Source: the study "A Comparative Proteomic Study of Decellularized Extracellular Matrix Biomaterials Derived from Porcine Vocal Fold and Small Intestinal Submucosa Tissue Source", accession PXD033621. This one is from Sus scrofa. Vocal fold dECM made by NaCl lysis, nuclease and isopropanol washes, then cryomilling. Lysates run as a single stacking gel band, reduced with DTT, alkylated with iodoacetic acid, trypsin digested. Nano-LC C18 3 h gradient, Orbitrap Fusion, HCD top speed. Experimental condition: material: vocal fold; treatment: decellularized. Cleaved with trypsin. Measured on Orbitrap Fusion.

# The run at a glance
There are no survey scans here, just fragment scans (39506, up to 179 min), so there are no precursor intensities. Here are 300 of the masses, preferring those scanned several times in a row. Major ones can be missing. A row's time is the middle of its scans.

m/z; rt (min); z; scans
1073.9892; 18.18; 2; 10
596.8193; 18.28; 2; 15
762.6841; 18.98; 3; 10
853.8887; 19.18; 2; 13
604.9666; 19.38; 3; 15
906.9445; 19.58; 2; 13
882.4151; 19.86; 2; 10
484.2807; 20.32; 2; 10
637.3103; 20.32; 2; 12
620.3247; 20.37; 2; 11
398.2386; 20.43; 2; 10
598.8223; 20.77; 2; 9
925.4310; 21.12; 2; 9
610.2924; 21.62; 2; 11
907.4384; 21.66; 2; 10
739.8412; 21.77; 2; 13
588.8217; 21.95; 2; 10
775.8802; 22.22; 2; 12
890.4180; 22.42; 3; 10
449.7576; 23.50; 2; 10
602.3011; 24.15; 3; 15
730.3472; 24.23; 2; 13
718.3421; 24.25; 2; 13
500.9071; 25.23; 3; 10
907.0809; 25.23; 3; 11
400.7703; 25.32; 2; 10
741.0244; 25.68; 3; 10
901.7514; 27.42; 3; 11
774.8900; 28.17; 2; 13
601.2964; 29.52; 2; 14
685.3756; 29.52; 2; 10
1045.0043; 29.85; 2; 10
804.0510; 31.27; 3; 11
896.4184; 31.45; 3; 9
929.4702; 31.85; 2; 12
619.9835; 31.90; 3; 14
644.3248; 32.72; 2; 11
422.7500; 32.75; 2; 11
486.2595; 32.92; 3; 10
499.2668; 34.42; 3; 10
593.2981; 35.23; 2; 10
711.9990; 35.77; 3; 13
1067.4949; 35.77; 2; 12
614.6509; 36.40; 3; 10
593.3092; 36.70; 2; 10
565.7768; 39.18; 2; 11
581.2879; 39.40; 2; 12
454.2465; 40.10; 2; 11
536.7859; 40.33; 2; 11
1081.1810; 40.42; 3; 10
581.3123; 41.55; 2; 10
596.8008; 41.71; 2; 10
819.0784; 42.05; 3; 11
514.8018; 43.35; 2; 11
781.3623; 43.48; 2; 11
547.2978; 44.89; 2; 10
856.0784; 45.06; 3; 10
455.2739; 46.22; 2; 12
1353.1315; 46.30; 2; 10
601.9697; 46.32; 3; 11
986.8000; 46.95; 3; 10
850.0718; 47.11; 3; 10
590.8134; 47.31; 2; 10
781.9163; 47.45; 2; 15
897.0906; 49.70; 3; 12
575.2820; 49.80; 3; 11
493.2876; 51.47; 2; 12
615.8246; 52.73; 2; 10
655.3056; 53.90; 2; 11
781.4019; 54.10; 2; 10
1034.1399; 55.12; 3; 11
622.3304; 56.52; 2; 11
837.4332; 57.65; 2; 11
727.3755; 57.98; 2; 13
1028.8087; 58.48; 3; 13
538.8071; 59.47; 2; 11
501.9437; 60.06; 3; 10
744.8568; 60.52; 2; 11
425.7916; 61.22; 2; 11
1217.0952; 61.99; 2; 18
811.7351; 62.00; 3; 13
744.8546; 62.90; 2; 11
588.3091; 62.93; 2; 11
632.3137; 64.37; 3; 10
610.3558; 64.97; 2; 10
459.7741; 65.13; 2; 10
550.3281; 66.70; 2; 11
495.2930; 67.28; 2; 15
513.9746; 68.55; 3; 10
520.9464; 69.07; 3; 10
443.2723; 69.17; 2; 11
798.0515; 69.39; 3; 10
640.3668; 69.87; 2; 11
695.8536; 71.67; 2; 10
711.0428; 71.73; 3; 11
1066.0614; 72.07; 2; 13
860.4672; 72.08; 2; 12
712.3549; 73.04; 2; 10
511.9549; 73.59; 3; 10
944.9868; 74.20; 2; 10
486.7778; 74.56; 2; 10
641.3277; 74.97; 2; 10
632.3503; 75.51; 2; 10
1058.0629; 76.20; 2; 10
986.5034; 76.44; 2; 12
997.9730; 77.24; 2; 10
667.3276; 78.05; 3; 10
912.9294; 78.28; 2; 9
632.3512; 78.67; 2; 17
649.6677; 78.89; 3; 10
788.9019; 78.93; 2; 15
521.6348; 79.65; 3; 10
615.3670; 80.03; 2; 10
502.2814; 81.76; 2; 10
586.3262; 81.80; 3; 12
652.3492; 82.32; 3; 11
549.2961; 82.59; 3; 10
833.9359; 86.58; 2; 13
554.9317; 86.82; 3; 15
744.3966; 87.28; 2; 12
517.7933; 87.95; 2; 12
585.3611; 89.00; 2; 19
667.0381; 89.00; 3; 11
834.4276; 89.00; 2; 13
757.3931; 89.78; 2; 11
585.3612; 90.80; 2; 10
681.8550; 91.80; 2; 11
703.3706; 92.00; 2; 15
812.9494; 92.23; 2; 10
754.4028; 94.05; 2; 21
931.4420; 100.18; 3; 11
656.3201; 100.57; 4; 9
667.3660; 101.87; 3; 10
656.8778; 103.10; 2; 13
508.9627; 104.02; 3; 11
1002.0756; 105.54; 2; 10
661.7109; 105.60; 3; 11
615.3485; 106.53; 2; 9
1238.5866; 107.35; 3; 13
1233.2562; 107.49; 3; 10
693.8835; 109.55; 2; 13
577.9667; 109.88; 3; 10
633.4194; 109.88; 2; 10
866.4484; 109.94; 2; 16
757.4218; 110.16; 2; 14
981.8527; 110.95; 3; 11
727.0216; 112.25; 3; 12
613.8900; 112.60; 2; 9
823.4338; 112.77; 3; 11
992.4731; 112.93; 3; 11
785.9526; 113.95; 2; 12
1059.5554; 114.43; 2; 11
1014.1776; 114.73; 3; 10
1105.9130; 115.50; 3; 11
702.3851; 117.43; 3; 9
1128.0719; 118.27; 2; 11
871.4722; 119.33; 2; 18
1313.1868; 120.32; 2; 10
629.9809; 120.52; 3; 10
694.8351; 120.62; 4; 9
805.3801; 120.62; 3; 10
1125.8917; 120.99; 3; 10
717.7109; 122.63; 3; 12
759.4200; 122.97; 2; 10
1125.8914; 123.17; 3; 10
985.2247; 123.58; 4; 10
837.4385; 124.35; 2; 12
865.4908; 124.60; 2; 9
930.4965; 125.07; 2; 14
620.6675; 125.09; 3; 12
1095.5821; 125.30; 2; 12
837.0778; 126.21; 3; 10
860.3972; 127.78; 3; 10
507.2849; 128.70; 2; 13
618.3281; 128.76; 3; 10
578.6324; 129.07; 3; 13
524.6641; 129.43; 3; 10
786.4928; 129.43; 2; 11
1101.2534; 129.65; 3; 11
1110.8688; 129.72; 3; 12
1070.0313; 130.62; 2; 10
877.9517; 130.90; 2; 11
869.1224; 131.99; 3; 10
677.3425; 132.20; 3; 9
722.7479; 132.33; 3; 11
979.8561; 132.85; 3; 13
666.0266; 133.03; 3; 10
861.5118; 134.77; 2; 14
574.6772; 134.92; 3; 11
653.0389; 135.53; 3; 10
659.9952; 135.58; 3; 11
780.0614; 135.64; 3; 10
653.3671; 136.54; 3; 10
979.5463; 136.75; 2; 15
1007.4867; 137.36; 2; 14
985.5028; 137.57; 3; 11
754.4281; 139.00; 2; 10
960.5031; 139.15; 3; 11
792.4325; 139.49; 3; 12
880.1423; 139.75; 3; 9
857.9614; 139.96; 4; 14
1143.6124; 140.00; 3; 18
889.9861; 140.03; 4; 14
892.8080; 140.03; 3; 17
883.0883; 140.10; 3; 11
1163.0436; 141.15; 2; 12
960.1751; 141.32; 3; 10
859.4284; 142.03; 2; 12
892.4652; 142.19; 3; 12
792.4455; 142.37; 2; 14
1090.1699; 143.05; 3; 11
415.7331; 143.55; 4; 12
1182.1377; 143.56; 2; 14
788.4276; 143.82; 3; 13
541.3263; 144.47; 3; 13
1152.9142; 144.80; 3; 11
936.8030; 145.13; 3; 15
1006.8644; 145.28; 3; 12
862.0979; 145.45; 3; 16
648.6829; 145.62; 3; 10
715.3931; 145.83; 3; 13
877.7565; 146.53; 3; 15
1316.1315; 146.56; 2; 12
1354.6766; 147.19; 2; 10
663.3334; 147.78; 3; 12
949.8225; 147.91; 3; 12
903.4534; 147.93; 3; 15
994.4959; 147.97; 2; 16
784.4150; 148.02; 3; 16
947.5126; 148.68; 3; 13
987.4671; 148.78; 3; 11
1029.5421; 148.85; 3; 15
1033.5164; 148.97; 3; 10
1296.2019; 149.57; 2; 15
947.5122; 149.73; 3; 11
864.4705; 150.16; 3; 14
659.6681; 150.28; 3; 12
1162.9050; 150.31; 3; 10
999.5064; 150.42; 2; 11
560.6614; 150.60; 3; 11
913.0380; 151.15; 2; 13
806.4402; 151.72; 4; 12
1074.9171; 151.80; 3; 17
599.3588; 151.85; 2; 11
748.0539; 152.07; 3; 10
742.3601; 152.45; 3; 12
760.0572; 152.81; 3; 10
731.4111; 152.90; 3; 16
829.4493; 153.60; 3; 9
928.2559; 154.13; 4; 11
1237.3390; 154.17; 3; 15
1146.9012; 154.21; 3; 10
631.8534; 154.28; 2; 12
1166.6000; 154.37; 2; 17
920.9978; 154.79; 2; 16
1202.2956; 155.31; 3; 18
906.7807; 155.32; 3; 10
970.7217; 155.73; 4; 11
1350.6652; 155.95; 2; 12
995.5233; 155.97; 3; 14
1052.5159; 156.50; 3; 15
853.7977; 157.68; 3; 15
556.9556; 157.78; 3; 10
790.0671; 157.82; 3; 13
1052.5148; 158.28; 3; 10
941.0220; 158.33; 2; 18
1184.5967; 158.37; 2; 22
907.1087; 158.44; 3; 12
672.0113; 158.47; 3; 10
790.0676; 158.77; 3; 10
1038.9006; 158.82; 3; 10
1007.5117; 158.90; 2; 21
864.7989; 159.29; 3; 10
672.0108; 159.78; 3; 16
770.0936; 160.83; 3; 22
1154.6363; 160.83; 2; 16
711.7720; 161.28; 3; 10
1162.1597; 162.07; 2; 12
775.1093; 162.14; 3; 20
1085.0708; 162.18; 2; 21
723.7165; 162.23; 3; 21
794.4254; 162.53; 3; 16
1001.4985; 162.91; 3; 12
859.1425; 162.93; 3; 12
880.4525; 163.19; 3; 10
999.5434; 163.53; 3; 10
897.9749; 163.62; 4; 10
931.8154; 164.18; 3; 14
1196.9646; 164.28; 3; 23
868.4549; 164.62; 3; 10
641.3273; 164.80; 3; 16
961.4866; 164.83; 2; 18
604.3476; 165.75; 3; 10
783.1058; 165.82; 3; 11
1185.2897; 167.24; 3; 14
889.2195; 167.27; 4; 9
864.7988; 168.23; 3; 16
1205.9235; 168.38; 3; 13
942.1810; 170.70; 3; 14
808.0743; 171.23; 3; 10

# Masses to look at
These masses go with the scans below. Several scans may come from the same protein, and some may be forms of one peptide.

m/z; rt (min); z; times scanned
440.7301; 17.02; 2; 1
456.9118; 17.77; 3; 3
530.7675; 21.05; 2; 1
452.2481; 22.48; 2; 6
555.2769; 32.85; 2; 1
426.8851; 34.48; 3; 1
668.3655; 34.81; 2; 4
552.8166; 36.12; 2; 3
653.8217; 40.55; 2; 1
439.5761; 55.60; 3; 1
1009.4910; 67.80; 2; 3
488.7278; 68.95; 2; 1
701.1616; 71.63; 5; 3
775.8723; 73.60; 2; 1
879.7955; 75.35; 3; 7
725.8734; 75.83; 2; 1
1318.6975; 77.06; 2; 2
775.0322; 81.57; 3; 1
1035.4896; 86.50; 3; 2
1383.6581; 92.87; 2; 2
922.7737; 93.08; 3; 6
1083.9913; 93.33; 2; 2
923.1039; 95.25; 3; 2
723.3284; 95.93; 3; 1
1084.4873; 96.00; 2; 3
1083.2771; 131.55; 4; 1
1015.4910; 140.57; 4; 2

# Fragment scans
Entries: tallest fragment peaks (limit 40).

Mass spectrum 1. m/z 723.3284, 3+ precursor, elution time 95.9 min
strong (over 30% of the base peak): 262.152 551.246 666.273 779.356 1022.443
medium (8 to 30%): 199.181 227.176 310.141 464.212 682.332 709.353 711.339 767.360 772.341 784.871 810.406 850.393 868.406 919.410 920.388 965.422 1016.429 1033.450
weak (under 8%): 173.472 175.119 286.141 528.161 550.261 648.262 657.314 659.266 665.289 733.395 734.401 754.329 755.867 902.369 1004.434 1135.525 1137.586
Ranked matches: {"LLEDGEDFNLGDALDSSN[Deamidated]SR": "99%"}
Fragment ions: 175.119 -> y1 | 262.152 -> y2 | 464.212 -> y4 | 551.246 -> y5 | 666.273 -> y6 | 779.356 -> y7 | 850.393 -> y8 | 965.422 -> y9 | 1022.443 -> y10 | 1135.525 -> y11 | 227.176 -> b2 | 657.314 -> b6 | 772.341 -> b7 | 919.410 -> b8 | 1033.450 -> b9 | 648.262 -> y6-H2O | 1004.434 -> y10-H2O | 754.329 -> b7-H2O | 1016.429 -> b9-NH3 | 199.181 -> a2 | 286.141 -> internal LGD

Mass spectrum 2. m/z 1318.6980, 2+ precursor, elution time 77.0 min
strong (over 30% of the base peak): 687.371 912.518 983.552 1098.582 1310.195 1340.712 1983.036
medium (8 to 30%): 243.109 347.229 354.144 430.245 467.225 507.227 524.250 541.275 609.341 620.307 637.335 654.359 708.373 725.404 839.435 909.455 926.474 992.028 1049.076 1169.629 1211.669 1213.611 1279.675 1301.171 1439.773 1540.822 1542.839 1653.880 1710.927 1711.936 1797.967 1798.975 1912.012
Ranked matches: {"GLQNQIANSGLTVELDAPKPQDLSK": "99%"}
Fragment ions: 347.229 -> y3 | 687.371 -> y6 | 912.518 -> y8 | 983.552 -> y9 | 1098.582 -> y10 | 1211.669 -> y11 | 1340.712 -> y12 | 1439.773 -> y13 | 1540.822 -> y14 | 1710.927 -> y16 | 1797.967 -> y17 | 1912.012 -> y18 | 1983.036 -> y19 | 992.028 -> y19 2+ | 1169.629 -> y22 2+ | 541.275 -> b5 | 654.359 -> b6 | 725.404 -> b7 | 839.435 -> b8 | 926.474 -> b9 | 524.250 -> b5-NH3 | 637.335 -> b6-NH3 | 708.373 -> b7-NH3 | 909.455 -> b9-NH3 | 1279.675 -> b13-NH3 | 1310.195 -> precursor-NH3 2+ | 243.109 -> internal QN | 1711.936 -> y16 iso1 | 1798.975 -> y17 iso1

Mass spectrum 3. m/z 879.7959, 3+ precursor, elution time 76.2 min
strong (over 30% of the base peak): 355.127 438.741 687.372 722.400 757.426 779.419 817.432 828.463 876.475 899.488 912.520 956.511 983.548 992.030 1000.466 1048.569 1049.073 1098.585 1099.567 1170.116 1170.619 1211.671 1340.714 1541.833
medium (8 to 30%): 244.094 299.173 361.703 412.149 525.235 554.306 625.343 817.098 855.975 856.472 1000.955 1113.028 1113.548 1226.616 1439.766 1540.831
Compared with scan 2, this peptide measures about 0.98 Da heavier. The peaks in common include scan 2's y6, y8, y9, y10, y11, y12, y14 and y19 2+. Moved by the same mass, divided by the ion's charge: that scan's y22 2+ to 1170.116.
Ranked matches: {"GLQN[Deamidated]QIANSGLTVELDAPKPQDLSK": "75%", "GLQNQ[Deamidated]IANSGLTVELDAPKPQDLSK": "25%"}
These differ only in where the modification sits.
Fragment ions under the best match: 687.372 -> y6 | 912.520 -> y8 | 983.548 -> y9 | 1098.585 -> y10 | 1211.671 -> y11 | 1340.714 -> y12 | 1540.831 -> y14 | 855.975 -> y16 2+ | 899.488 -> y17 2+ | 956.511 -> y18 2+ | 992.030 -> y19 2+ | 1048.569 -> y20 2+ | 1170.116 -> y22 2+ | 299.173 -> b3 | 525.235 -> b5-NH3 | 244.094 -> internal QN[Deamidated] | 856.472 -> y16 2+ iso1 | 1049.073 -> y20 2+ iso1 | 1170.619 -> y22 2+ iso1 | 1541.833 -> y14 iso1

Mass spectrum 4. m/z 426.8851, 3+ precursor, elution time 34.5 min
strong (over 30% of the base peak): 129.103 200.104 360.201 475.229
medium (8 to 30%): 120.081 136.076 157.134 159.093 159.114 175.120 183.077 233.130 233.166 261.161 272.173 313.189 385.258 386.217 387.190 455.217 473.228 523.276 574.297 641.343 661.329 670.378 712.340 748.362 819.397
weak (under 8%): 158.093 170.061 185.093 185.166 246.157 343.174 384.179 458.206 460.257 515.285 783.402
Ranked matches: {"AQIFASSVDNAR": "99%"}
Fragment ions: 175.120 -> y1 | 246.157 -> y2 | 360.201 -> y3 | 475.229 -> y4 | 574.297 -> y5 | 661.329 -> y6 | 748.362 -> y7 | 819.397 -> y8 | 200.104 -> b2 | 313.189 -> b3 | 460.257 -> b4 | 158.093 -> y1-NH3 | 343.174 -> y3-NH3 | 458.206 -> y4-NH3 | 183.077 -> b2-NH3 | 233.166 -> internal IF-CO | 261.161 -> internal IF | 120.081 -> Imm-F

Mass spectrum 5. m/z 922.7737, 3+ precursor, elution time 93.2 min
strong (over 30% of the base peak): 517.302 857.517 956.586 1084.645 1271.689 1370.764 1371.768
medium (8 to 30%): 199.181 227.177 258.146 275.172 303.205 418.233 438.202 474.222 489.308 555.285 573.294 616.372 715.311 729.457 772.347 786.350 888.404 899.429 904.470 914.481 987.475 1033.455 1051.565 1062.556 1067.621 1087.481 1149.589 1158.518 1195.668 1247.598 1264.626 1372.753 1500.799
Against scan 1, the neutral mass is about 598.34 Da heavier. Shared peaks include that scan's b2, b7 and b9. Moved by the same mass: scan 1's y4 to 1062.556 (y9 here), y5 to 1149.589 (y10 here), y6 to 1264.626 (y11 here).
Ranked matches: {"LLEDGEDFNLGDALDSSNSR[Deamidated]QTIQK": "75%", "LLEDGEDFNLGDALDSSN[Deamidated]SRQTIQK": "10%", "LLEDGEDFNLGDALDSSNSRQ[Deamidated]TIQK": "5%"}
These differ only in where the modification sits.
Fragment ions under the best match: 275.172 -> y2 | 489.308 -> y4 | 1062.556 -> y9 | 1149.589 -> y10 | 1264.626 -> y11 | 227.177 -> b2 | 772.347 -> b7 | 1033.455 -> b9 | 258.146 -> y2-NH3 | 1247.598 -> y11-NH3 | 199.181 -> a2

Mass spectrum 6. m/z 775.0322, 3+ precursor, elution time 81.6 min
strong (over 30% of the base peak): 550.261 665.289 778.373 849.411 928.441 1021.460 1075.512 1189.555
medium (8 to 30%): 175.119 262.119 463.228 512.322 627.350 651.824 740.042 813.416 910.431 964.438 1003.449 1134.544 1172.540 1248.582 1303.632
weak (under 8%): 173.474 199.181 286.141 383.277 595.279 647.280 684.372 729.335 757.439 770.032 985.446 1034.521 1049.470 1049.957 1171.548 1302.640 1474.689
Ranked matches: {"RLLEDGEDFNLGDALDSSNSR": "99%"}
Fragment ions: 175.119 -> y1 | 463.228 -> y4 | 550.261 -> y5 | 665.289 -> y6 | 778.373 -> y7 | 849.411 -> y8 | 964.438 -> y9 | 1021.460 -> y10 | 1134.544 -> y11 | 1248.582 -> y12 | 383.277 -> b3 | 512.322 -> b4 | 627.350 -> b5 | 684.372 -> b6 | 813.416 -> b7 | 928.441 -> b8 | 1075.512 -> b9 | 1189.555 -> b10 | 595.279 -> b10 2+ | 1302.640 -> b11 | 651.824 -> b11 2+ | 1474.689 -> b13 | 647.280 -> y6-H2O | 1003.449 -> y10-H2O | 910.431 -> b8-H2O | 1171.548 -> b10-H2O | 729.335 -> b13-NH3 2+ | 262.119 -> internal FN | 286.141 -> internal LGD | 1303.632 -> b11 iso1

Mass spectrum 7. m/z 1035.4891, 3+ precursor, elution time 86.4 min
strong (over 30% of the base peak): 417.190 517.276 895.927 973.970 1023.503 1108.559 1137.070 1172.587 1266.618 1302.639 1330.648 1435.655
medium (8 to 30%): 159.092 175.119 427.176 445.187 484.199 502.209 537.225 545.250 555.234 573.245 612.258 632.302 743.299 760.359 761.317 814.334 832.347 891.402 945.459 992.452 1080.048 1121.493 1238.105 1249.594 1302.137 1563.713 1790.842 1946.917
Ranked matches: {"GGSGWGAGMAGGLVGVGGIQGEKETMQDLNDR": "99%"}
Fragment ions: 175.119 -> y1 | 517.276 -> y4 | 632.302 -> y5 | 760.359 -> y6 | 891.402 -> y7 | 992.452 -> y8 | 1121.493 -> y9 | 1249.594 -> y10 | 1435.655 -> y12 | 1563.713 -> y13 | 1790.842 -> y16 | 895.927 -> y16 2+ | 945.459 -> y17 2+ | 1946.917 -> y18 | 973.970 -> y18 2+ | 1023.503 -> y19 2+ | 1080.048 -> y20 2+ | 1108.559 -> y21 2+ | 1137.070 -> y22 2+ | 1172.587 -> y23 2+ | 1238.105 -> y24 2+ | 1266.618 -> y25 2+ | 1302.137 -> y26 2+ | 1330.648 -> y27 2+ | 445.187 -> b5 | 502.209 -> b6 | 573.245 -> b7 | 832.347 -> b10 | 427.176 -> b5-H2O | 484.199 -> b6-H2O | 555.234 -> b7-H2O | 612.258 -> b8-H2O | 743.299 -> b9-H2O | 814.334 -> b10-H2O | 417.190 -> a5 | 545.250 -> a7 | 159.092 -> Imm-W | 1302.639 -> y26 2+ iso1

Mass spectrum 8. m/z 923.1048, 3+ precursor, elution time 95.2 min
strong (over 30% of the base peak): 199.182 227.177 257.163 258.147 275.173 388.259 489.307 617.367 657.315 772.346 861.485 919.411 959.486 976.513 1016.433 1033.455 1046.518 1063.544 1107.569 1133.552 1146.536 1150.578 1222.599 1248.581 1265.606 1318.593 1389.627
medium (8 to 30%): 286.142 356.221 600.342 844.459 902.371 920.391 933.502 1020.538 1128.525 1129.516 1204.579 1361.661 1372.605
Ranked matches: {"LLEDGEDFNLGDALDSSNSRQ[Deamidated]TIQK at M+1": "70%", "LLEDGEDFNLGDALDSSN[Deamidated]SRQTIQK at M+1": "15%", "something unlisted": "15%"}
Fragment ions under the best match: 275.173 -> y2 | 388.259 -> y3 | 489.307 -> y4 | 861.485 -> y7 | 227.177 -> b2 | 356.221 -> b3 | 657.315 -> b6 | 772.346 -> b7 | 919.411 -> b8 | 1033.455 -> b9 | 1146.536 -> b10 | 1318.593 -> b12 | 1389.627 -> b13 | 257.163 -> y2-H2O | 258.147 -> y2-NH3 | 600.342 -> y5-H2O | 844.459 -> y7-NH3 | 1046.518 -> y19-H2O 2+ | 1016.433 -> b9-NH3 | 1128.525 -> b10-H2O | 1129.516 -> b10-NH3 | 1372.605 -> b13-NH3 | 199.182 -> a2 | 286.142 -> internal LGD

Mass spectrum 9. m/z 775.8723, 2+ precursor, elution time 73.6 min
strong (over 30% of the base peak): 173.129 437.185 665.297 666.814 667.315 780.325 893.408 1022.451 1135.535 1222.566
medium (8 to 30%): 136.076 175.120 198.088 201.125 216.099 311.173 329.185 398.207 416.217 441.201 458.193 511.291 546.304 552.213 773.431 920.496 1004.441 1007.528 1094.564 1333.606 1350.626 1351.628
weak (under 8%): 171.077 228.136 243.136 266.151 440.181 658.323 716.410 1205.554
Ranked matches: {"TVQSLEIDLDS[Formyl]M[Oxidation]R": "90%"}
Fragment ions: 175.120 -> y1 | 437.185 -> y3 | 552.213 -> y4 | 665.297 -> y5 | 780.325 -> y6 | 893.408 -> y7 | 1022.451 -> y8 | 1135.535 -> y9 | 1222.566 -> y10 | 1350.626 -> y11 | 201.125 -> b2 | 329.185 -> b3 | 416.217 -> b4 | 1004.441 -> y8-H2O | 1205.554 -> y10-NH3 | 1333.606 -> y11-NH3 | 666.814 -> y11-H2O 2+ | 311.173 -> b3-H2O | 398.207 -> b4-H2O | 511.291 -> b5-H2O | 173.129 -> a2 | 198.088 -> internal QS-H2O | 216.099 -> internal QS | 228.136 -> internal VQ | 243.136 -> internal LE | 667.315 -> y11-H2O 2+ iso1 | 1351.628 -> y11 iso1

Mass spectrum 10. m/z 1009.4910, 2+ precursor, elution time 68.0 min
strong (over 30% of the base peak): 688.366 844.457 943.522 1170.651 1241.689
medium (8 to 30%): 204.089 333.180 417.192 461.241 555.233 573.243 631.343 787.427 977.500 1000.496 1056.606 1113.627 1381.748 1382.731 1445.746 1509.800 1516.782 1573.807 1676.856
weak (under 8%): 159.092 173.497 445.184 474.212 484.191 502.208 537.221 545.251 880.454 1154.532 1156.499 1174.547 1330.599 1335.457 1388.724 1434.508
Compared with scan 7, this peptide measures about 1086.48 Da lighter. Recurring here: scan 7's b5, b6 and b7.
Ranked matches: {"GGSGWGAGM[Oxidation]AGGLVGVGGIQGEK": "99%"}
Fragment ions: 333.180 -> y3 | 461.241 -> y4 | 631.343 -> y6 | 688.366 -> y7 | 787.427 -> y8 | 844.457 -> y9 | 943.522 -> y10 | 1056.606 -> y11 | 1113.627 -> y12 | 1170.651 -> y13 | 1241.689 -> y14 | 1388.724 -> y15 | 1445.746 -> y16 | 1516.782 -> y17 | 1573.807 -> y18 | 880.454 -> y19 2+ | 445.184 -> b5 | 502.208 -> b6 | 573.243 -> b7 | 1174.547 -> b14 | 1381.748 -> y16-CH4SO | 1509.800 -> y18-CH4SO | 484.191 -> b6-H2O | 555.233 -> b7-H2O | 417.192 -> a5 | 474.212 -> a6 | 545.251 -> a7 | 977.500 -> precursor-CH4SO 2+ | 1000.496 -> precursor-H2O 2+ | 159.092 -> Imm-W

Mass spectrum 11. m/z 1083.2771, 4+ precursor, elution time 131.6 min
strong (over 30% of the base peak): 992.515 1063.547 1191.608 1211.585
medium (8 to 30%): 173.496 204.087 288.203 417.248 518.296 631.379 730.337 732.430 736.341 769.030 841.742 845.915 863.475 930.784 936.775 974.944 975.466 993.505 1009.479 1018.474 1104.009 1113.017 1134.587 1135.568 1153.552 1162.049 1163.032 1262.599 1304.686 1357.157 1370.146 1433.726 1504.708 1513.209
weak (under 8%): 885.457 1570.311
Ranked matches: {"NREELDKYWSQQIEESTSVVTSQSAEIGAAEMTLTELR at M+1": "98%"}
Fragment ions: 288.203 -> y2 | 417.248 -> y3 | 518.296 -> y4 | 631.379 -> y5 | 732.430 -> y6 | 863.475 -> y7 | 992.515 -> y8 | 1063.547 -> y9 | 1134.587 -> y10 | 1191.608 -> y11 | 1304.686 -> y12 | 1433.726 -> y13 | 845.915 -> b13 2+ | 1018.474 -> b16 2+ | 1162.049 -> b19 2+ | 1211.585 -> b20 2+ | 841.742 -> b21 3+ | 1513.209 -> b26 2+ | 1009.479 -> b16-H2O 2+ | 1104.009 -> b18-NH3 2+ | 1504.708 -> b26-NH3 2+

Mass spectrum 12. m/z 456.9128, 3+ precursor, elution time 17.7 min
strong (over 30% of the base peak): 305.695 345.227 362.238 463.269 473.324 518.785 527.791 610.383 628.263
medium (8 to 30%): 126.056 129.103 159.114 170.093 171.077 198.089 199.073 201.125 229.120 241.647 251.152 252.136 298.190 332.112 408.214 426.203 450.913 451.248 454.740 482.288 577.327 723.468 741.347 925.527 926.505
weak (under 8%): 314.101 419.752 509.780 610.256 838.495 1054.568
Ranked matches: {"QSVESDIHGLRK": "99%"}
Fragment ions: 473.324 -> y4 | 610.383 -> y5 | 305.695 -> y5 2+ | 723.468 -> y6 | 362.238 -> y6 2+ | 838.495 -> y7 | 419.752 -> y7 2+ | 925.527 -> y8 | 463.269 -> y8 2+ | 1054.568 -> y9 | 527.791 -> y9 2+ | 577.327 -> y10 2+ | 129.103 -> y1-H2O | 518.785 -> y9-H2O 2+ | 198.089 -> b2-H2O | 199.073 -> b2-NH3 | 426.203 -> b4-H2O | 628.263 -> b6-H2O | 741.347 -> b7-H2O | 450.913 -> precursor-H2O 3+ | 201.125 -> internal VE-CO | 229.120 -> internal VE | 251.152 -> internal IH | 314.101 -> internal ESD-H2O | 332.112 -> internal ESD | 451.248 -> precursor-H2O 3+ iso1

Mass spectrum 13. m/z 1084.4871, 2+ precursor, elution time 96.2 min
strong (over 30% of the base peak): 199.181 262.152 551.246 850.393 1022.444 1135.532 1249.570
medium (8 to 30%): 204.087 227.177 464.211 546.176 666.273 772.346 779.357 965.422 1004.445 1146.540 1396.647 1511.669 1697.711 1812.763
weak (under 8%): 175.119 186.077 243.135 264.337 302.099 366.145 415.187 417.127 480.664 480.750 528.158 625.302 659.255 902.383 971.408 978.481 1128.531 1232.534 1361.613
Same neutral mass as scan 1, at another charge and at about the same time. Recurring here: scan 1's y4, y5, y6, y7, y8, y9, y10 and y11.
Ranked matches: {"LLEDGEDFNLGDALDSSN[Deamidated]SR": "98%"}
Fragment ions: 175.119 -> y1 | 262.152 -> y2 | 464.211 -> y4 | 551.246 -> y5 | 666.273 -> y6 | 779.357 -> y7 | 850.393 -> y8 | 965.422 -> y9 | 1022.444 -> y10 | 1135.532 -> y11 | 1249.570 -> y12 | 1396.647 -> y13 | 1511.669 -> y14 | 1697.711 -> y16 | 1812.763 -> y17 | 971.408 -> y18 2+ | 227.177 -> b2 | 772.346 -> b7 | 1146.540 -> b10 | 1004.445 -> y10-H2O | 1232.534 -> y12-NH3 | 1128.531 -> b10-H2O | 199.181 -> a2 | 243.135 -> internal LE | 302.099 -> internal EDG | 415.187 -> internal LEDG | 417.127 -> internal DGED

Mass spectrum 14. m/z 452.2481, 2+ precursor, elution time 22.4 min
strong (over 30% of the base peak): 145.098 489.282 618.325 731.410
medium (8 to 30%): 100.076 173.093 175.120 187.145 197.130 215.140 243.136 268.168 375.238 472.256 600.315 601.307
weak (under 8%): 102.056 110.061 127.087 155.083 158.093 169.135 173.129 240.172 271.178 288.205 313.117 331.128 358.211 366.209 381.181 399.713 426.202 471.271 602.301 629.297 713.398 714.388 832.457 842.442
Ranked matches: {"ATLENSLR": "99%"}
Fragment ions: 175.120 -> y1 | 288.205 -> y2 | 375.238 -> y3 | 489.282 -> y4 | 618.325 -> y5 | 731.410 -> y6 | 366.209 -> y6 2+ | 832.457 -> y7 | 173.093 -> b2 | 158.093 -> y1-NH3 | 271.178 -> y2-NH3 | 358.211 -> y3-NH3 | 471.271 -> y4-H2O | 472.256 -> y4-NH3 | 600.315 -> y5-H2O | 713.398 -> y6-H2O | 714.388 -> y6-NH3 | 155.083 -> b2-H2O | 268.168 -> b3-H2O | 145.098 -> a2 | 187.145 -> internal TL-CO | 197.130 -> internal TL-H2O | 215.140 -> internal TL | 243.136 -> internal LE | 313.117 -> internal ENS-H2O | 331.128 -> internal ENS | 102.056 -> Imm-E

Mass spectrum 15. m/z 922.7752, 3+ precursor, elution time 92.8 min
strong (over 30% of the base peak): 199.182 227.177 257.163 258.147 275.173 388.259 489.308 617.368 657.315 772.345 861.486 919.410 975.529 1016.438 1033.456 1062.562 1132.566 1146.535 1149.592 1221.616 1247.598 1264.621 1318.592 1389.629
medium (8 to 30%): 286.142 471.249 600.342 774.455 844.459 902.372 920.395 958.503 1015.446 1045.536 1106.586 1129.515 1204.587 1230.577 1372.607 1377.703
Against scan 1, the neutral mass is about 598.34 Da heavier. Shared peaks include that scan's b2, b6, b7, b8 and b9. Moved by the same mass: scan 1's y4 to 1062.562 (y9 here), y5 to 1149.592 (y10 here), y6 to 1264.621 (y11 here), y7 to 1377.703 (y12 here).
Ranked matches: {"LLEDGEDFNLGDALDSSNSR[Deamidated]QTIQK": "90%"}
Fragment ions: 275.173 -> y2 | 388.259 -> y3 | 489.308 -> y4 | 617.368 -> y5 | 774.455 -> y6 | 861.486 -> y7 | 975.529 -> y8 | 1062.562 -> y9 | 1149.592 -> y10 | 1264.621 -> y11 | 1377.703 -> y12 | 227.177 -> b2 | 471.249 -> b4 | 657.315 -> b6 | 772.345 -> b7 | 919.410 -> b8 | 1033.456 -> b9 | 1146.535 -> b10 | 1318.592 -> b12 | 1389.629 -> b13 | 257.163 -> y2-H2O | 258.147 -> y2-NH3 | 600.342 -> y5-NH3 | 844.459 -> y7-NH3 | 958.503 -> y8-NH3 | 1045.536 -> y9-NH3 | 1132.566 -> y10-NH3 | 1247.598 -> y11-NH3 | 1015.446 -> b9-H2O | 1016.438 -> b9-NH3 | 1129.515 -> b10-NH3 | 1372.607 -> b13-NH3 | 199.182 -> a2 | 286.142 -> internal LGD

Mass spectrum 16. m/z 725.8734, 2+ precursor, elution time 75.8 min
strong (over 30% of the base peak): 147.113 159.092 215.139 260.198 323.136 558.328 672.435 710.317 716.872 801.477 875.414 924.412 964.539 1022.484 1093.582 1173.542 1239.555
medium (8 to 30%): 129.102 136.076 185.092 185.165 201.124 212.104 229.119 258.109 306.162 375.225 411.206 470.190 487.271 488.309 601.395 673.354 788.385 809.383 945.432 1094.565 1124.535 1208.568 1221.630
Ranked matches: {"QTQEYEALLN[Deamidated]IK": "99%"}
Fragment ions: 147.113 -> y1 | 260.198 -> y2 | 375.225 -> y3 | 488.309 -> y4 | 601.395 -> y5 | 672.435 -> y6 | 801.477 -> y7 | 964.539 -> y8 | 1093.582 -> y9 | 1221.630 -> y10 | 129.102 -> y1-H2O | 212.104 -> b2-H2O | 470.190 -> b4-NH3 | 945.432 -> b8-H2O | 1173.542 -> b10-H2O | 716.872 -> precursor-H2O 2+ | 136.076 -> Imm-Y

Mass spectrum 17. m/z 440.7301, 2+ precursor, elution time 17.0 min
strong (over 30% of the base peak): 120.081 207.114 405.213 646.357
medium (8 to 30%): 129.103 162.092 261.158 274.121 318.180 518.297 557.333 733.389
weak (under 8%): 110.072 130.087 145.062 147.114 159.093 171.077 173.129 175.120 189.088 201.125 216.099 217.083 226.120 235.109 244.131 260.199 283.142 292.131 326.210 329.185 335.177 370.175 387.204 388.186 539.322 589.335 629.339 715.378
Ranked matches: {"FSGAISGNK": "99%"}
Fragment ions: 147.114 -> y1 | 261.158 -> y2 | 318.180 -> y3 | 405.213 -> y4 | 518.297 -> y5 | 589.335 -> y6 | 646.357 -> y7 | 733.389 -> y8 | 235.109 -> b2 | 292.131 -> b3 | 129.103 -> y1-H2O | 130.087 -> y1-NH3 | 244.131 -> y2-NH3 | 387.204 -> y4-H2O | 388.186 -> y4-NH3 | 715.378 -> y8-H2O | 274.121 -> b3-H2O | 207.114 -> a2 | 145.062 -> internal SG | 173.129 -> internal IS-CO | 201.125 -> internal IS | 216.099 -> internal SGA | 329.185 -> internal SGAI | 120.081 -> Imm-F

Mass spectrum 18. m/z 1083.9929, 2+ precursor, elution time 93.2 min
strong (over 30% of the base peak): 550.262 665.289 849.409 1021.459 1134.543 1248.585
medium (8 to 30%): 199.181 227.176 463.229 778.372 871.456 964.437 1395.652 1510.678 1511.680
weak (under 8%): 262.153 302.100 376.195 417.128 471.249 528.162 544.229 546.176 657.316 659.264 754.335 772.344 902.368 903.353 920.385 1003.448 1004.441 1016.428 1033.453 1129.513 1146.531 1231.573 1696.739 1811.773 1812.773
Compared with scan 13, the neutral mass is about 0.99 Da lighter. Shared peaks include that scan's b2, b7, b10 and y2. Shifted by that mass: scan 13's y4 to 463.229, y5 to 550.262, y6 to 665.289, y7 to 778.372, y8 to 849.409.
Ranked matches: {"LLEDGEDFNLGDALDSSNSR": "99%"}
Fragment ions: 262.153 -> y2 | 376.195 -> y3 | 463.229 -> y4 | 550.262 -> y5 | 665.289 -> y6 | 778.372 -> y7 | 849.409 -> y8 | 964.437 -> y9 | 1021.459 -> y10 | 1134.543 -> y11 | 1248.585 -> y12 | 1395.652 -> y13 | 1510.678 -> y14 | 1696.739 -> y16 | 1811.773 -> y17 | 227.176 -> b2 | 471.249 -> b4 | 657.316 -> b6 | 772.344 -> b7 | 1033.453 -> b9 | 1146.531 -> b10 | 1003.448 -> y10-H2O | 1004.441 -> y10-NH3 | 1231.573 -> y12-NH3 | 754.335 -> b7-H2O | 1016.428 -> b9-NH3 | 1129.513 -> b10-NH3 | 199.181 -> a2 | 302.100 -> internal EDG | 417.128 -> internal DGED | 1511.680 -> y14 iso1 | 1812.773 -> y17 iso1

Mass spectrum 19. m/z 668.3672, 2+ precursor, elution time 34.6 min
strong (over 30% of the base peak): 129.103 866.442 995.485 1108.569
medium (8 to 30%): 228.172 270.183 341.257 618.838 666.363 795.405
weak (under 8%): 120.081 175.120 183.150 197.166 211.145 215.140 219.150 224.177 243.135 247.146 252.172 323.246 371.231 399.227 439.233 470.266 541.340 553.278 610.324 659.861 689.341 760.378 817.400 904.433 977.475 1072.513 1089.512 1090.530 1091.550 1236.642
Ranked matches: {"VKLEAEINTYR": "99%"}
Fragment ions: 175.120 -> y1 | 439.233 -> y3 | 553.278 -> y4 | 666.363 -> y5 | 795.405 -> y6 | 866.442 -> y7 | 995.485 -> y8 | 1108.569 -> y9 | 618.838 -> y10 2+ | 228.172 -> b2 | 341.257 -> b3 | 541.340 -> b5 | 977.475 -> y8-H2O | 1091.550 -> y9-NH3 | 610.324 -> y10-NH3 2+ | 211.145 -> b2-NH3 | 323.246 -> b3-H2O | 659.861 -> precursor-NH3 2+ | 215.140 -> internal LE-CO | 243.135 -> internal LE | 371.231 -> internal KLE

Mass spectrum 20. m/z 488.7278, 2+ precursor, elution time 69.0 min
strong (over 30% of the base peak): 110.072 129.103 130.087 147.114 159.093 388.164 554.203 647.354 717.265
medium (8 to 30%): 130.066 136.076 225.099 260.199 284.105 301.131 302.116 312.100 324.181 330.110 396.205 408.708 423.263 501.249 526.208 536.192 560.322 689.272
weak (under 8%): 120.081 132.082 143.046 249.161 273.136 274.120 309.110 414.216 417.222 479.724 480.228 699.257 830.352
Ranked matches: {"[Formyl]-DWSHYLK": "85%", "something unlisted": "15%"}
Fragment ions: 147.114 -> y1 | 260.199 -> y2 | 423.263 -> y3 | 560.322 -> y4 | 647.354 -> y5 | 324.181 -> y5 2+ | 417.222 -> y6 2+ | 330.110 -> b2 | 554.203 -> b4 | 717.265 -> b5 | 830.352 -> b6 | 129.103 -> y1-H2O | 130.087 -> y1-NH3 | 408.708 -> y6-NH3 2+ | 312.100 -> b2-H2O | 536.192 -> b4-H2O | 699.257 -> b5-H2O | 302.116 -> a2 | 526.208 -> a4 | 689.272 -> a5 | 479.724 -> precursor-H2O 2+ | 225.099 -> internal SH | 273.136 -> internal HY-CO | 274.120 -> internal WS | 301.131 -> internal HY | 388.164 -> internal SHY | 414.216 -> internal HYL | 501.249 -> internal SHYL | 110.072 -> Imm-H | 136.076 -> Imm-Y | 159.093 -> Imm-W | 480.228 -> precursor-H2O 2+ iso1

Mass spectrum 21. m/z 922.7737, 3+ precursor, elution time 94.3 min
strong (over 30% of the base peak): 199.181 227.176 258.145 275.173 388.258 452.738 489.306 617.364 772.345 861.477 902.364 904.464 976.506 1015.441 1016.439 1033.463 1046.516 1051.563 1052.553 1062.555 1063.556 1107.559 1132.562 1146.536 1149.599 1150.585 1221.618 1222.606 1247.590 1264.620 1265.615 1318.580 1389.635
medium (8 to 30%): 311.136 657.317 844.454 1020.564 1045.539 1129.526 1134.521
The same precursor as scan 15. The peaks in common include that scan's y2, y3, y4, y5, y7, y9, y10 and y11.
Ranked matches: {"LLEDGEDFNLGDALDSSNSR[Deamidated]QTIQK": "90%"}
Fragment ions: 275.173 -> y2 | 388.258 -> y3 | 489.306 -> y4 | 617.364 -> y5 | 861.477 -> y7 | 1062.555 -> y9 | 1149.599 -> y10 | 1264.620 -> y11 | 227.176 -> b2 | 657.317 -> b6 | 772.345 -> b7 | 1033.463 -> b9 | 1146.536 -> b10 | 1318.580 -> b12 | 1389.635 -> b13 | 258.145 -> y2-NH3 | 844.454 -> y7-NH3 | 1045.539 -> y9-NH3 | 1132.562 -> y10-NH3 | 1247.590 -> y11-NH3 | 1046.516 -> y19-H2O 2+ | 1015.441 -> b9-H2O | 1016.439 -> b9-NH3 | 1129.526 -> b10-NH3 | 199.181 -> a2 | 1063.556 -> y9 iso1 | 1265.615 -> y11 iso1

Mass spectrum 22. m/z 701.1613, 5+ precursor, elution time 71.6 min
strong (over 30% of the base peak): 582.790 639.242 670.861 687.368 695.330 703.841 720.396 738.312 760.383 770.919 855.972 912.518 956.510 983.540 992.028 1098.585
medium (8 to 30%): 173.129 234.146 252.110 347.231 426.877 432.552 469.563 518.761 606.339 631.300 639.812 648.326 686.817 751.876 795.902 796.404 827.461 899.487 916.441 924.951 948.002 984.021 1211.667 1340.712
Relative to scan 2, this peptide measures about 865.39 Da heavier. Shared peaks include that scan's y3, y6, y8, y10, y11, y12 and y19 2+.
Ranked matches: {"NHEEEVKGLQNQIANSGLTVELDAPKPQDLSK": "99%"}
Fragment ions: 234.146 -> y2 | 347.231 -> y3 | 687.368 -> y6 | 912.518 -> y8 | 1098.585 -> y10 | 1211.667 -> y11 | 606.339 -> y11 2+ | 1340.712 -> y12 | 670.861 -> y12 2+ | 720.396 -> y13 2+ | 770.919 -> y14 2+ | 827.461 -> y15 2+ | 855.972 -> y16 2+ | 899.487 -> y17 2+ | 956.510 -> y18 2+ | 992.028 -> y19 2+ | 252.110 -> b2 | 639.242 -> b5 | 738.312 -> b6 | 518.761 -> b9 2+ | 582.790 -> b10 2+ | 639.812 -> b11 2+ | 426.877 -> b11 3+ | 703.841 -> b12 2+ | 469.563 -> b12 3+ | 760.383 -> b13 2+ | 795.902 -> b14 2+ | 924.951 -> b17 2+ | 948.002 -> y18-NH3 2+ | 631.300 -> b11-NH3 2+ | 695.330 -> b12-NH3 2+ | 751.876 -> b13-NH3 2+ | 916.441 -> b17-NH3 2+ | 796.404 -> b14 2+ iso1

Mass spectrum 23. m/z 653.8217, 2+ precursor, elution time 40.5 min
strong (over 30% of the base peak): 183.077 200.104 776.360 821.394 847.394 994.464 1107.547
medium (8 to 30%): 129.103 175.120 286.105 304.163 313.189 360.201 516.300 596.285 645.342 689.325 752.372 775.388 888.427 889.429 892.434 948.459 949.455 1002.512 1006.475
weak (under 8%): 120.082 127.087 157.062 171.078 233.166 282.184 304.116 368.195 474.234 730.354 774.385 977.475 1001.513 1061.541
Compared with scan 4, this peptide measures about 28.00 Da heavier. The peaks in common include that scan's b2, b3, y1 and y3. Shifted by that mass: scan 4's y6 to 689.325, y7 to 776.360, y8 to 847.394.
Ranked matches: {"AQIFASS[Formyl]VDNAR": "85%", "something unlisted": "15%"}
Fragment ions: 175.120 -> y1 | 360.201 -> y3 | 689.325 -> y6 | 776.360 -> y7 | 847.394 -> y8 | 994.464 -> y9 | 1107.547 -> y10 | 200.104 -> b2 | 313.189 -> b3 | 183.077 -> b2-NH3 | 120.082 -> Imm-F

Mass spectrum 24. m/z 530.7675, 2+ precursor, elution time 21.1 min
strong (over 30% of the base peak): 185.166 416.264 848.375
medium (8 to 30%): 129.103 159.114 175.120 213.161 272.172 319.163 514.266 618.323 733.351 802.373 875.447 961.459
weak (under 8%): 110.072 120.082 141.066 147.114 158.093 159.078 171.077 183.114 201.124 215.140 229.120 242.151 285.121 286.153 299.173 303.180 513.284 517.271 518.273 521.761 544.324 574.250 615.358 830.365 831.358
Ranked matches: {"VIDDTNVT[Formyl]R": "80%", "VIDDT[Formyl]NVTR": "5%", "something unlisted": "15%"}
These differ only in where the modification sits.
Fragment ions under the best match: 175.120 -> y1 | 517.271 -> y4 | 618.323 -> y5 | 733.351 -> y6 | 848.375 -> y7 | 961.459 -> y8 | 213.161 -> b2 | 158.093 -> y1-NH3 | 286.153 -> y2-H2O | 830.365 -> y7-H2O | 831.358 -> y7-NH3 | 185.166 -> a2 | 521.761 -> precursor-H2O 2+ | 201.124 -> internal ID-CO | 229.120 -> internal ID

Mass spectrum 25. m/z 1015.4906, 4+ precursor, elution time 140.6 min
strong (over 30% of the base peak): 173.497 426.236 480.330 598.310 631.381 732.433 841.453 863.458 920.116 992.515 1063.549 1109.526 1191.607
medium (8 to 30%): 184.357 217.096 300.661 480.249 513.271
Ranked matches: {"EELDKYWSQQIEESTSVVTSQSAEIGAAEMTLTELR": "60%", "something unlisted": "40%"}
Fragment ions: 631.381 -> y5 | 732.433 -> y6 | 863.458 -> y7 | 992.515 -> y8 | 1063.549 -> y9 | 1191.607 -> y11

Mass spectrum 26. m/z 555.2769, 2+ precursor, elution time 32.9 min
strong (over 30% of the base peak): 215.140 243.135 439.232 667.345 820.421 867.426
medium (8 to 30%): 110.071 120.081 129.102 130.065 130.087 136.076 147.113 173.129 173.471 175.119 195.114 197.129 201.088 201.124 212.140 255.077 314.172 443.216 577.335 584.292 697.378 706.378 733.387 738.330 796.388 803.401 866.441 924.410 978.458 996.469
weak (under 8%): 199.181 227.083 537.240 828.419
Ranked matches: {"LEAEIN[Deamidated]TYR": "99%"}
Fragment ions: 175.119 -> y1 | 439.232 -> y3 | 667.345 -> y5 | 796.388 -> y6 | 867.426 -> y7 | 996.469 -> y8 | 243.135 -> b2 | 314.172 -> b3 | 443.216 -> b4 | 978.458 -> y8-H2O | 215.140 -> a2 | 201.088 -> internal EA | 136.076 -> Imm-Y

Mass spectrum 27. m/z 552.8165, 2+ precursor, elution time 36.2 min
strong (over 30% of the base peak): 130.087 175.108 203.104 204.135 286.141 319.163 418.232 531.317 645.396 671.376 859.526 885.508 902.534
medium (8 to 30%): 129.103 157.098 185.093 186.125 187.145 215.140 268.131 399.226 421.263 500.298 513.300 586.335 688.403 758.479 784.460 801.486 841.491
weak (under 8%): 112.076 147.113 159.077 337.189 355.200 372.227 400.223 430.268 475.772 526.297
Ranked matches: {"TTTLR[Deamidated]LVDGK": "90%"}
Fragment ions: 147.113 -> y1 | 204.135 -> y2 | 319.163 -> y3 | 418.232 -> y4 | 531.317 -> y5 | 688.403 -> y6 | 801.486 -> y7 | 902.534 -> y8 | 203.104 -> b2 | 129.103 -> y1-H2O | 130.087 -> y1-NH3 | 186.125 -> y2-H2O | 400.223 -> y4-H2O | 513.300 -> y5-H2O | 671.376 -> y6-NH3 | 784.460 -> y7-NH3 | 885.508 -> y8-NH3 | 185.093 -> b2-H2O | 286.141 -> b3-H2O | 399.226 -> b4-H2O | 175.108 -> a2 | 187.145 -> internal TL-CO | 215.140 -> internal TL | 372.227 -> internal TLR[Deamidated]

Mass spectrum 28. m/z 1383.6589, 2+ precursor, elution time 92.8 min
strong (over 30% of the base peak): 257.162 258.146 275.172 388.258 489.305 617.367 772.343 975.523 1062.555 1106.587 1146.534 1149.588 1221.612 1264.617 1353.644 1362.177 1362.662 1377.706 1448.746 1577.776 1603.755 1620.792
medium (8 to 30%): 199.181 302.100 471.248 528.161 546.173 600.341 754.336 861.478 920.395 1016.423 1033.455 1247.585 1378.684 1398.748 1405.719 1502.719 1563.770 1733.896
Same neutral mass as scan 15, in a different charge state and at about the same time. Recurring here: that scan's y4, y5, y7, y8, y9, y10, y11 and y12.
Ranked matches: {"LLEDGEDFNLGDALDSSNSR[Deamidated]QTIQK": "90%"}
Fragment ions: 275.172 -> y2 | 388.258 -> y3 | 489.305 -> y4 | 617.367 -> y5 | 861.478 -> y7 | 975.523 -> y8 | 1062.555 -> y9 | 1149.588 -> y10 | 1264.617 -> y11 | 1377.706 -> y12 | 1448.746 -> y13 | 1563.770 -> y14 | 1620.792 -> y15 | 1733.896 -> y16 | 471.248 -> b4 | 772.343 -> b7 | 1033.455 -> b9 | 1146.534 -> b10 | 1502.719 -> b14 | 257.162 -> y2-H2O | 258.146 -> y2-NH3 | 600.341 -> y5-NH3 | 1247.585 -> y11-NH3 | 1603.755 -> y15-NH3 | 754.336 -> b7-H2O | 1016.423 -> b9-NH3 | 199.181 -> a2 | 302.100 -> internal EDG

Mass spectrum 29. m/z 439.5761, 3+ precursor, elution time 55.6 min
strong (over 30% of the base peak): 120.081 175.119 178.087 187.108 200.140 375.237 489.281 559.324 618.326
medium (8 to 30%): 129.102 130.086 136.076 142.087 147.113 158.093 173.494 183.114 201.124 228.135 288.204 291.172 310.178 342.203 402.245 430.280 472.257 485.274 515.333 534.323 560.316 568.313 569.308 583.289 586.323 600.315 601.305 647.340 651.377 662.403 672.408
Against scan 14, the neutral mass is about 413.22 Da heavier. Recurring here: scan 14's y1, y2, y3, y4 and y5. Moved by the same mass: that scan's b2 to 586.323 (b5 here).
Ranked matches: {"NLK[Carboxymethyl]ATLENSLR": "70%", "something unlisted": "30%"}
Fragment ions: 175.119 -> y1 | 288.204 -> y2 | 375.237 -> y3 | 489.281 -> y4 | 618.326 -> y5 | 228.135 -> b2 | 485.274 -> b4 | 586.323 -> b5 | 158.093 -> y1-NH3 | 472.257 -> y4-NH3 | 600.315 -> y5-H2O | 601.305 -> y5-NH3 | 568.313 -> b5-H2O | 200.140 -> a2 | 183.114 -> internal SL-H2O | 201.124 -> internal SL

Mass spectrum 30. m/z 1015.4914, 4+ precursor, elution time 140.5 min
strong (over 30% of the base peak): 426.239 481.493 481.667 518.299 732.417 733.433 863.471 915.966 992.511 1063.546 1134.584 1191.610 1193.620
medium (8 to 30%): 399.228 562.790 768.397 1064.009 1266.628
Ranked matches: {"EELDKYWSQQIEESTSVVTSQSAEIGAAEMTLTELR": "60%", "something unlisted": "40%"}
Fragment ions: 518.299 -> y4 | 732.417 -> y6 | 863.471 -> y7 | 992.511 -> y8 | 1063.546 -> y9 | 1134.584 -> y10 | 1191.610 -> y11

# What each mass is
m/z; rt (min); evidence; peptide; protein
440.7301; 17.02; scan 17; FSGAISGNK; Ig-like domain-containing protein (A0A8D0YX64)
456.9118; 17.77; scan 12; QSVESDIHGLRK; KRT18 (or a close relative)
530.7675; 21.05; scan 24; VIDDTNVT[Formyl]R (site uncertain); KRT18 (or a close relative)
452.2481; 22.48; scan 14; ATLENSLR; KRT18 (or a close relative)
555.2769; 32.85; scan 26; LEAEIN[Deamidated]TYR; KRT18 (or a close relative)
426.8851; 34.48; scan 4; AQIFASSVDNAR; KRT18 (or a close relative)
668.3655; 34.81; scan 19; VKLEAEINTYR; KRT18 (or a close relative)
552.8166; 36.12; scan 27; TTTLR[Deamidated]LVDGK; KRT18 (or a close relative)
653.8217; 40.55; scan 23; AQIFASS[Formyl]VDNAR; KRT18 (or a close relative)
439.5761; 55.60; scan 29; NLK[Carboxymethyl]ATLENSLR (uncertain); KRT18 (or a close relative), if the peptide is right
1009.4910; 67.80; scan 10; GGSGWGAGM[Oxidation]AGGLVGVGGIQGEK; KRT18 (or a close relative)
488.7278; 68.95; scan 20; [Formyl]-DWSHYLK; KRT18 (or a close relative)
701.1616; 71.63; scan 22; NHEEEVKGLQNQIANSGLTVELDAPKPQDLSK; KRT18 (or a close relative)
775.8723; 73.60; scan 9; TVQSLEIDLDS[Formyl]M[Oxidation]R; KRT18 (or a close relative)
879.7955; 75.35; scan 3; GLQN[Deamidated]QIANSGLTVELDAPKPQDLSK (site uncertain); KRT18 (or a close relative)
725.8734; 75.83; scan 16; QTQEYEALLN[Deamidated]IK; KRT18 (or a close relative)
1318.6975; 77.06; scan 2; GLQNQIANSGLTVELDAPKPQDLSK; KRT18 (or a close relative)
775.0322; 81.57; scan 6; RLLEDGEDFNLGDALDSSNSR; KRT18 (or a close relative)
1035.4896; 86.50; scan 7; GGSGWGAGMAGGLVGVGGIQGEKETMQDLNDR; KRT18 (or a close relative)
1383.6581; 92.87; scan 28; LLEDGEDFNLGDALDSSNSR[Deamidated]QTIQK; KRT18 (or a close relative)
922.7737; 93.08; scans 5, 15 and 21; LLEDGEDFNLGDALDSSNSR[Deamidated]QTIQK; KRT18 (or a close relative)
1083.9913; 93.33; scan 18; LLEDGEDFNLGDALDSSNSR; KRT18 (or a close relative)
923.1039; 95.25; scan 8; LLEDGEDFNLGDALDSSNSRQ[Deamidated]TIQK at M+1 (uncertain); KRT18 (or a close relative)
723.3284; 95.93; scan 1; LLEDGEDFNLGDALDSSN[Deamidated]SR; KRT18 (or a close relative)
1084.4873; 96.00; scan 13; LLEDGEDFNLGDALDSSN[Deamidated]SR; KRT18 (or a close relative)
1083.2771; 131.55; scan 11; NREELDKYWSQQIEESTSVVTSQSAEIGAAEMTLTELR at M+1; KRT18 (or a close relative)
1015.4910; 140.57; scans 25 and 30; EELDKYWSQQIEESTSVVTSQSAEIGAAEMTLTELR (uncertain); KRT18 (or a close relative), if the peptide is right

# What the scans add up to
- Scans 1, 2, 3, 4, 5, 6, 7, 8, 9, 10, 11, 12, 13, 14, 15, 16, 18, 19, 20, 21, 22, 23, 24, 26, 27 and 28: 18 peptides of Keratin 18 (KRT18, A0A4X1WBK2). These scans cover residues 52-83, 118-124, 131-142, 169-189, 209-240, 256-293, 295-307, 311-318 and 352-410 of its 423 residues. Scans 25, 29 and 30 may belong here too.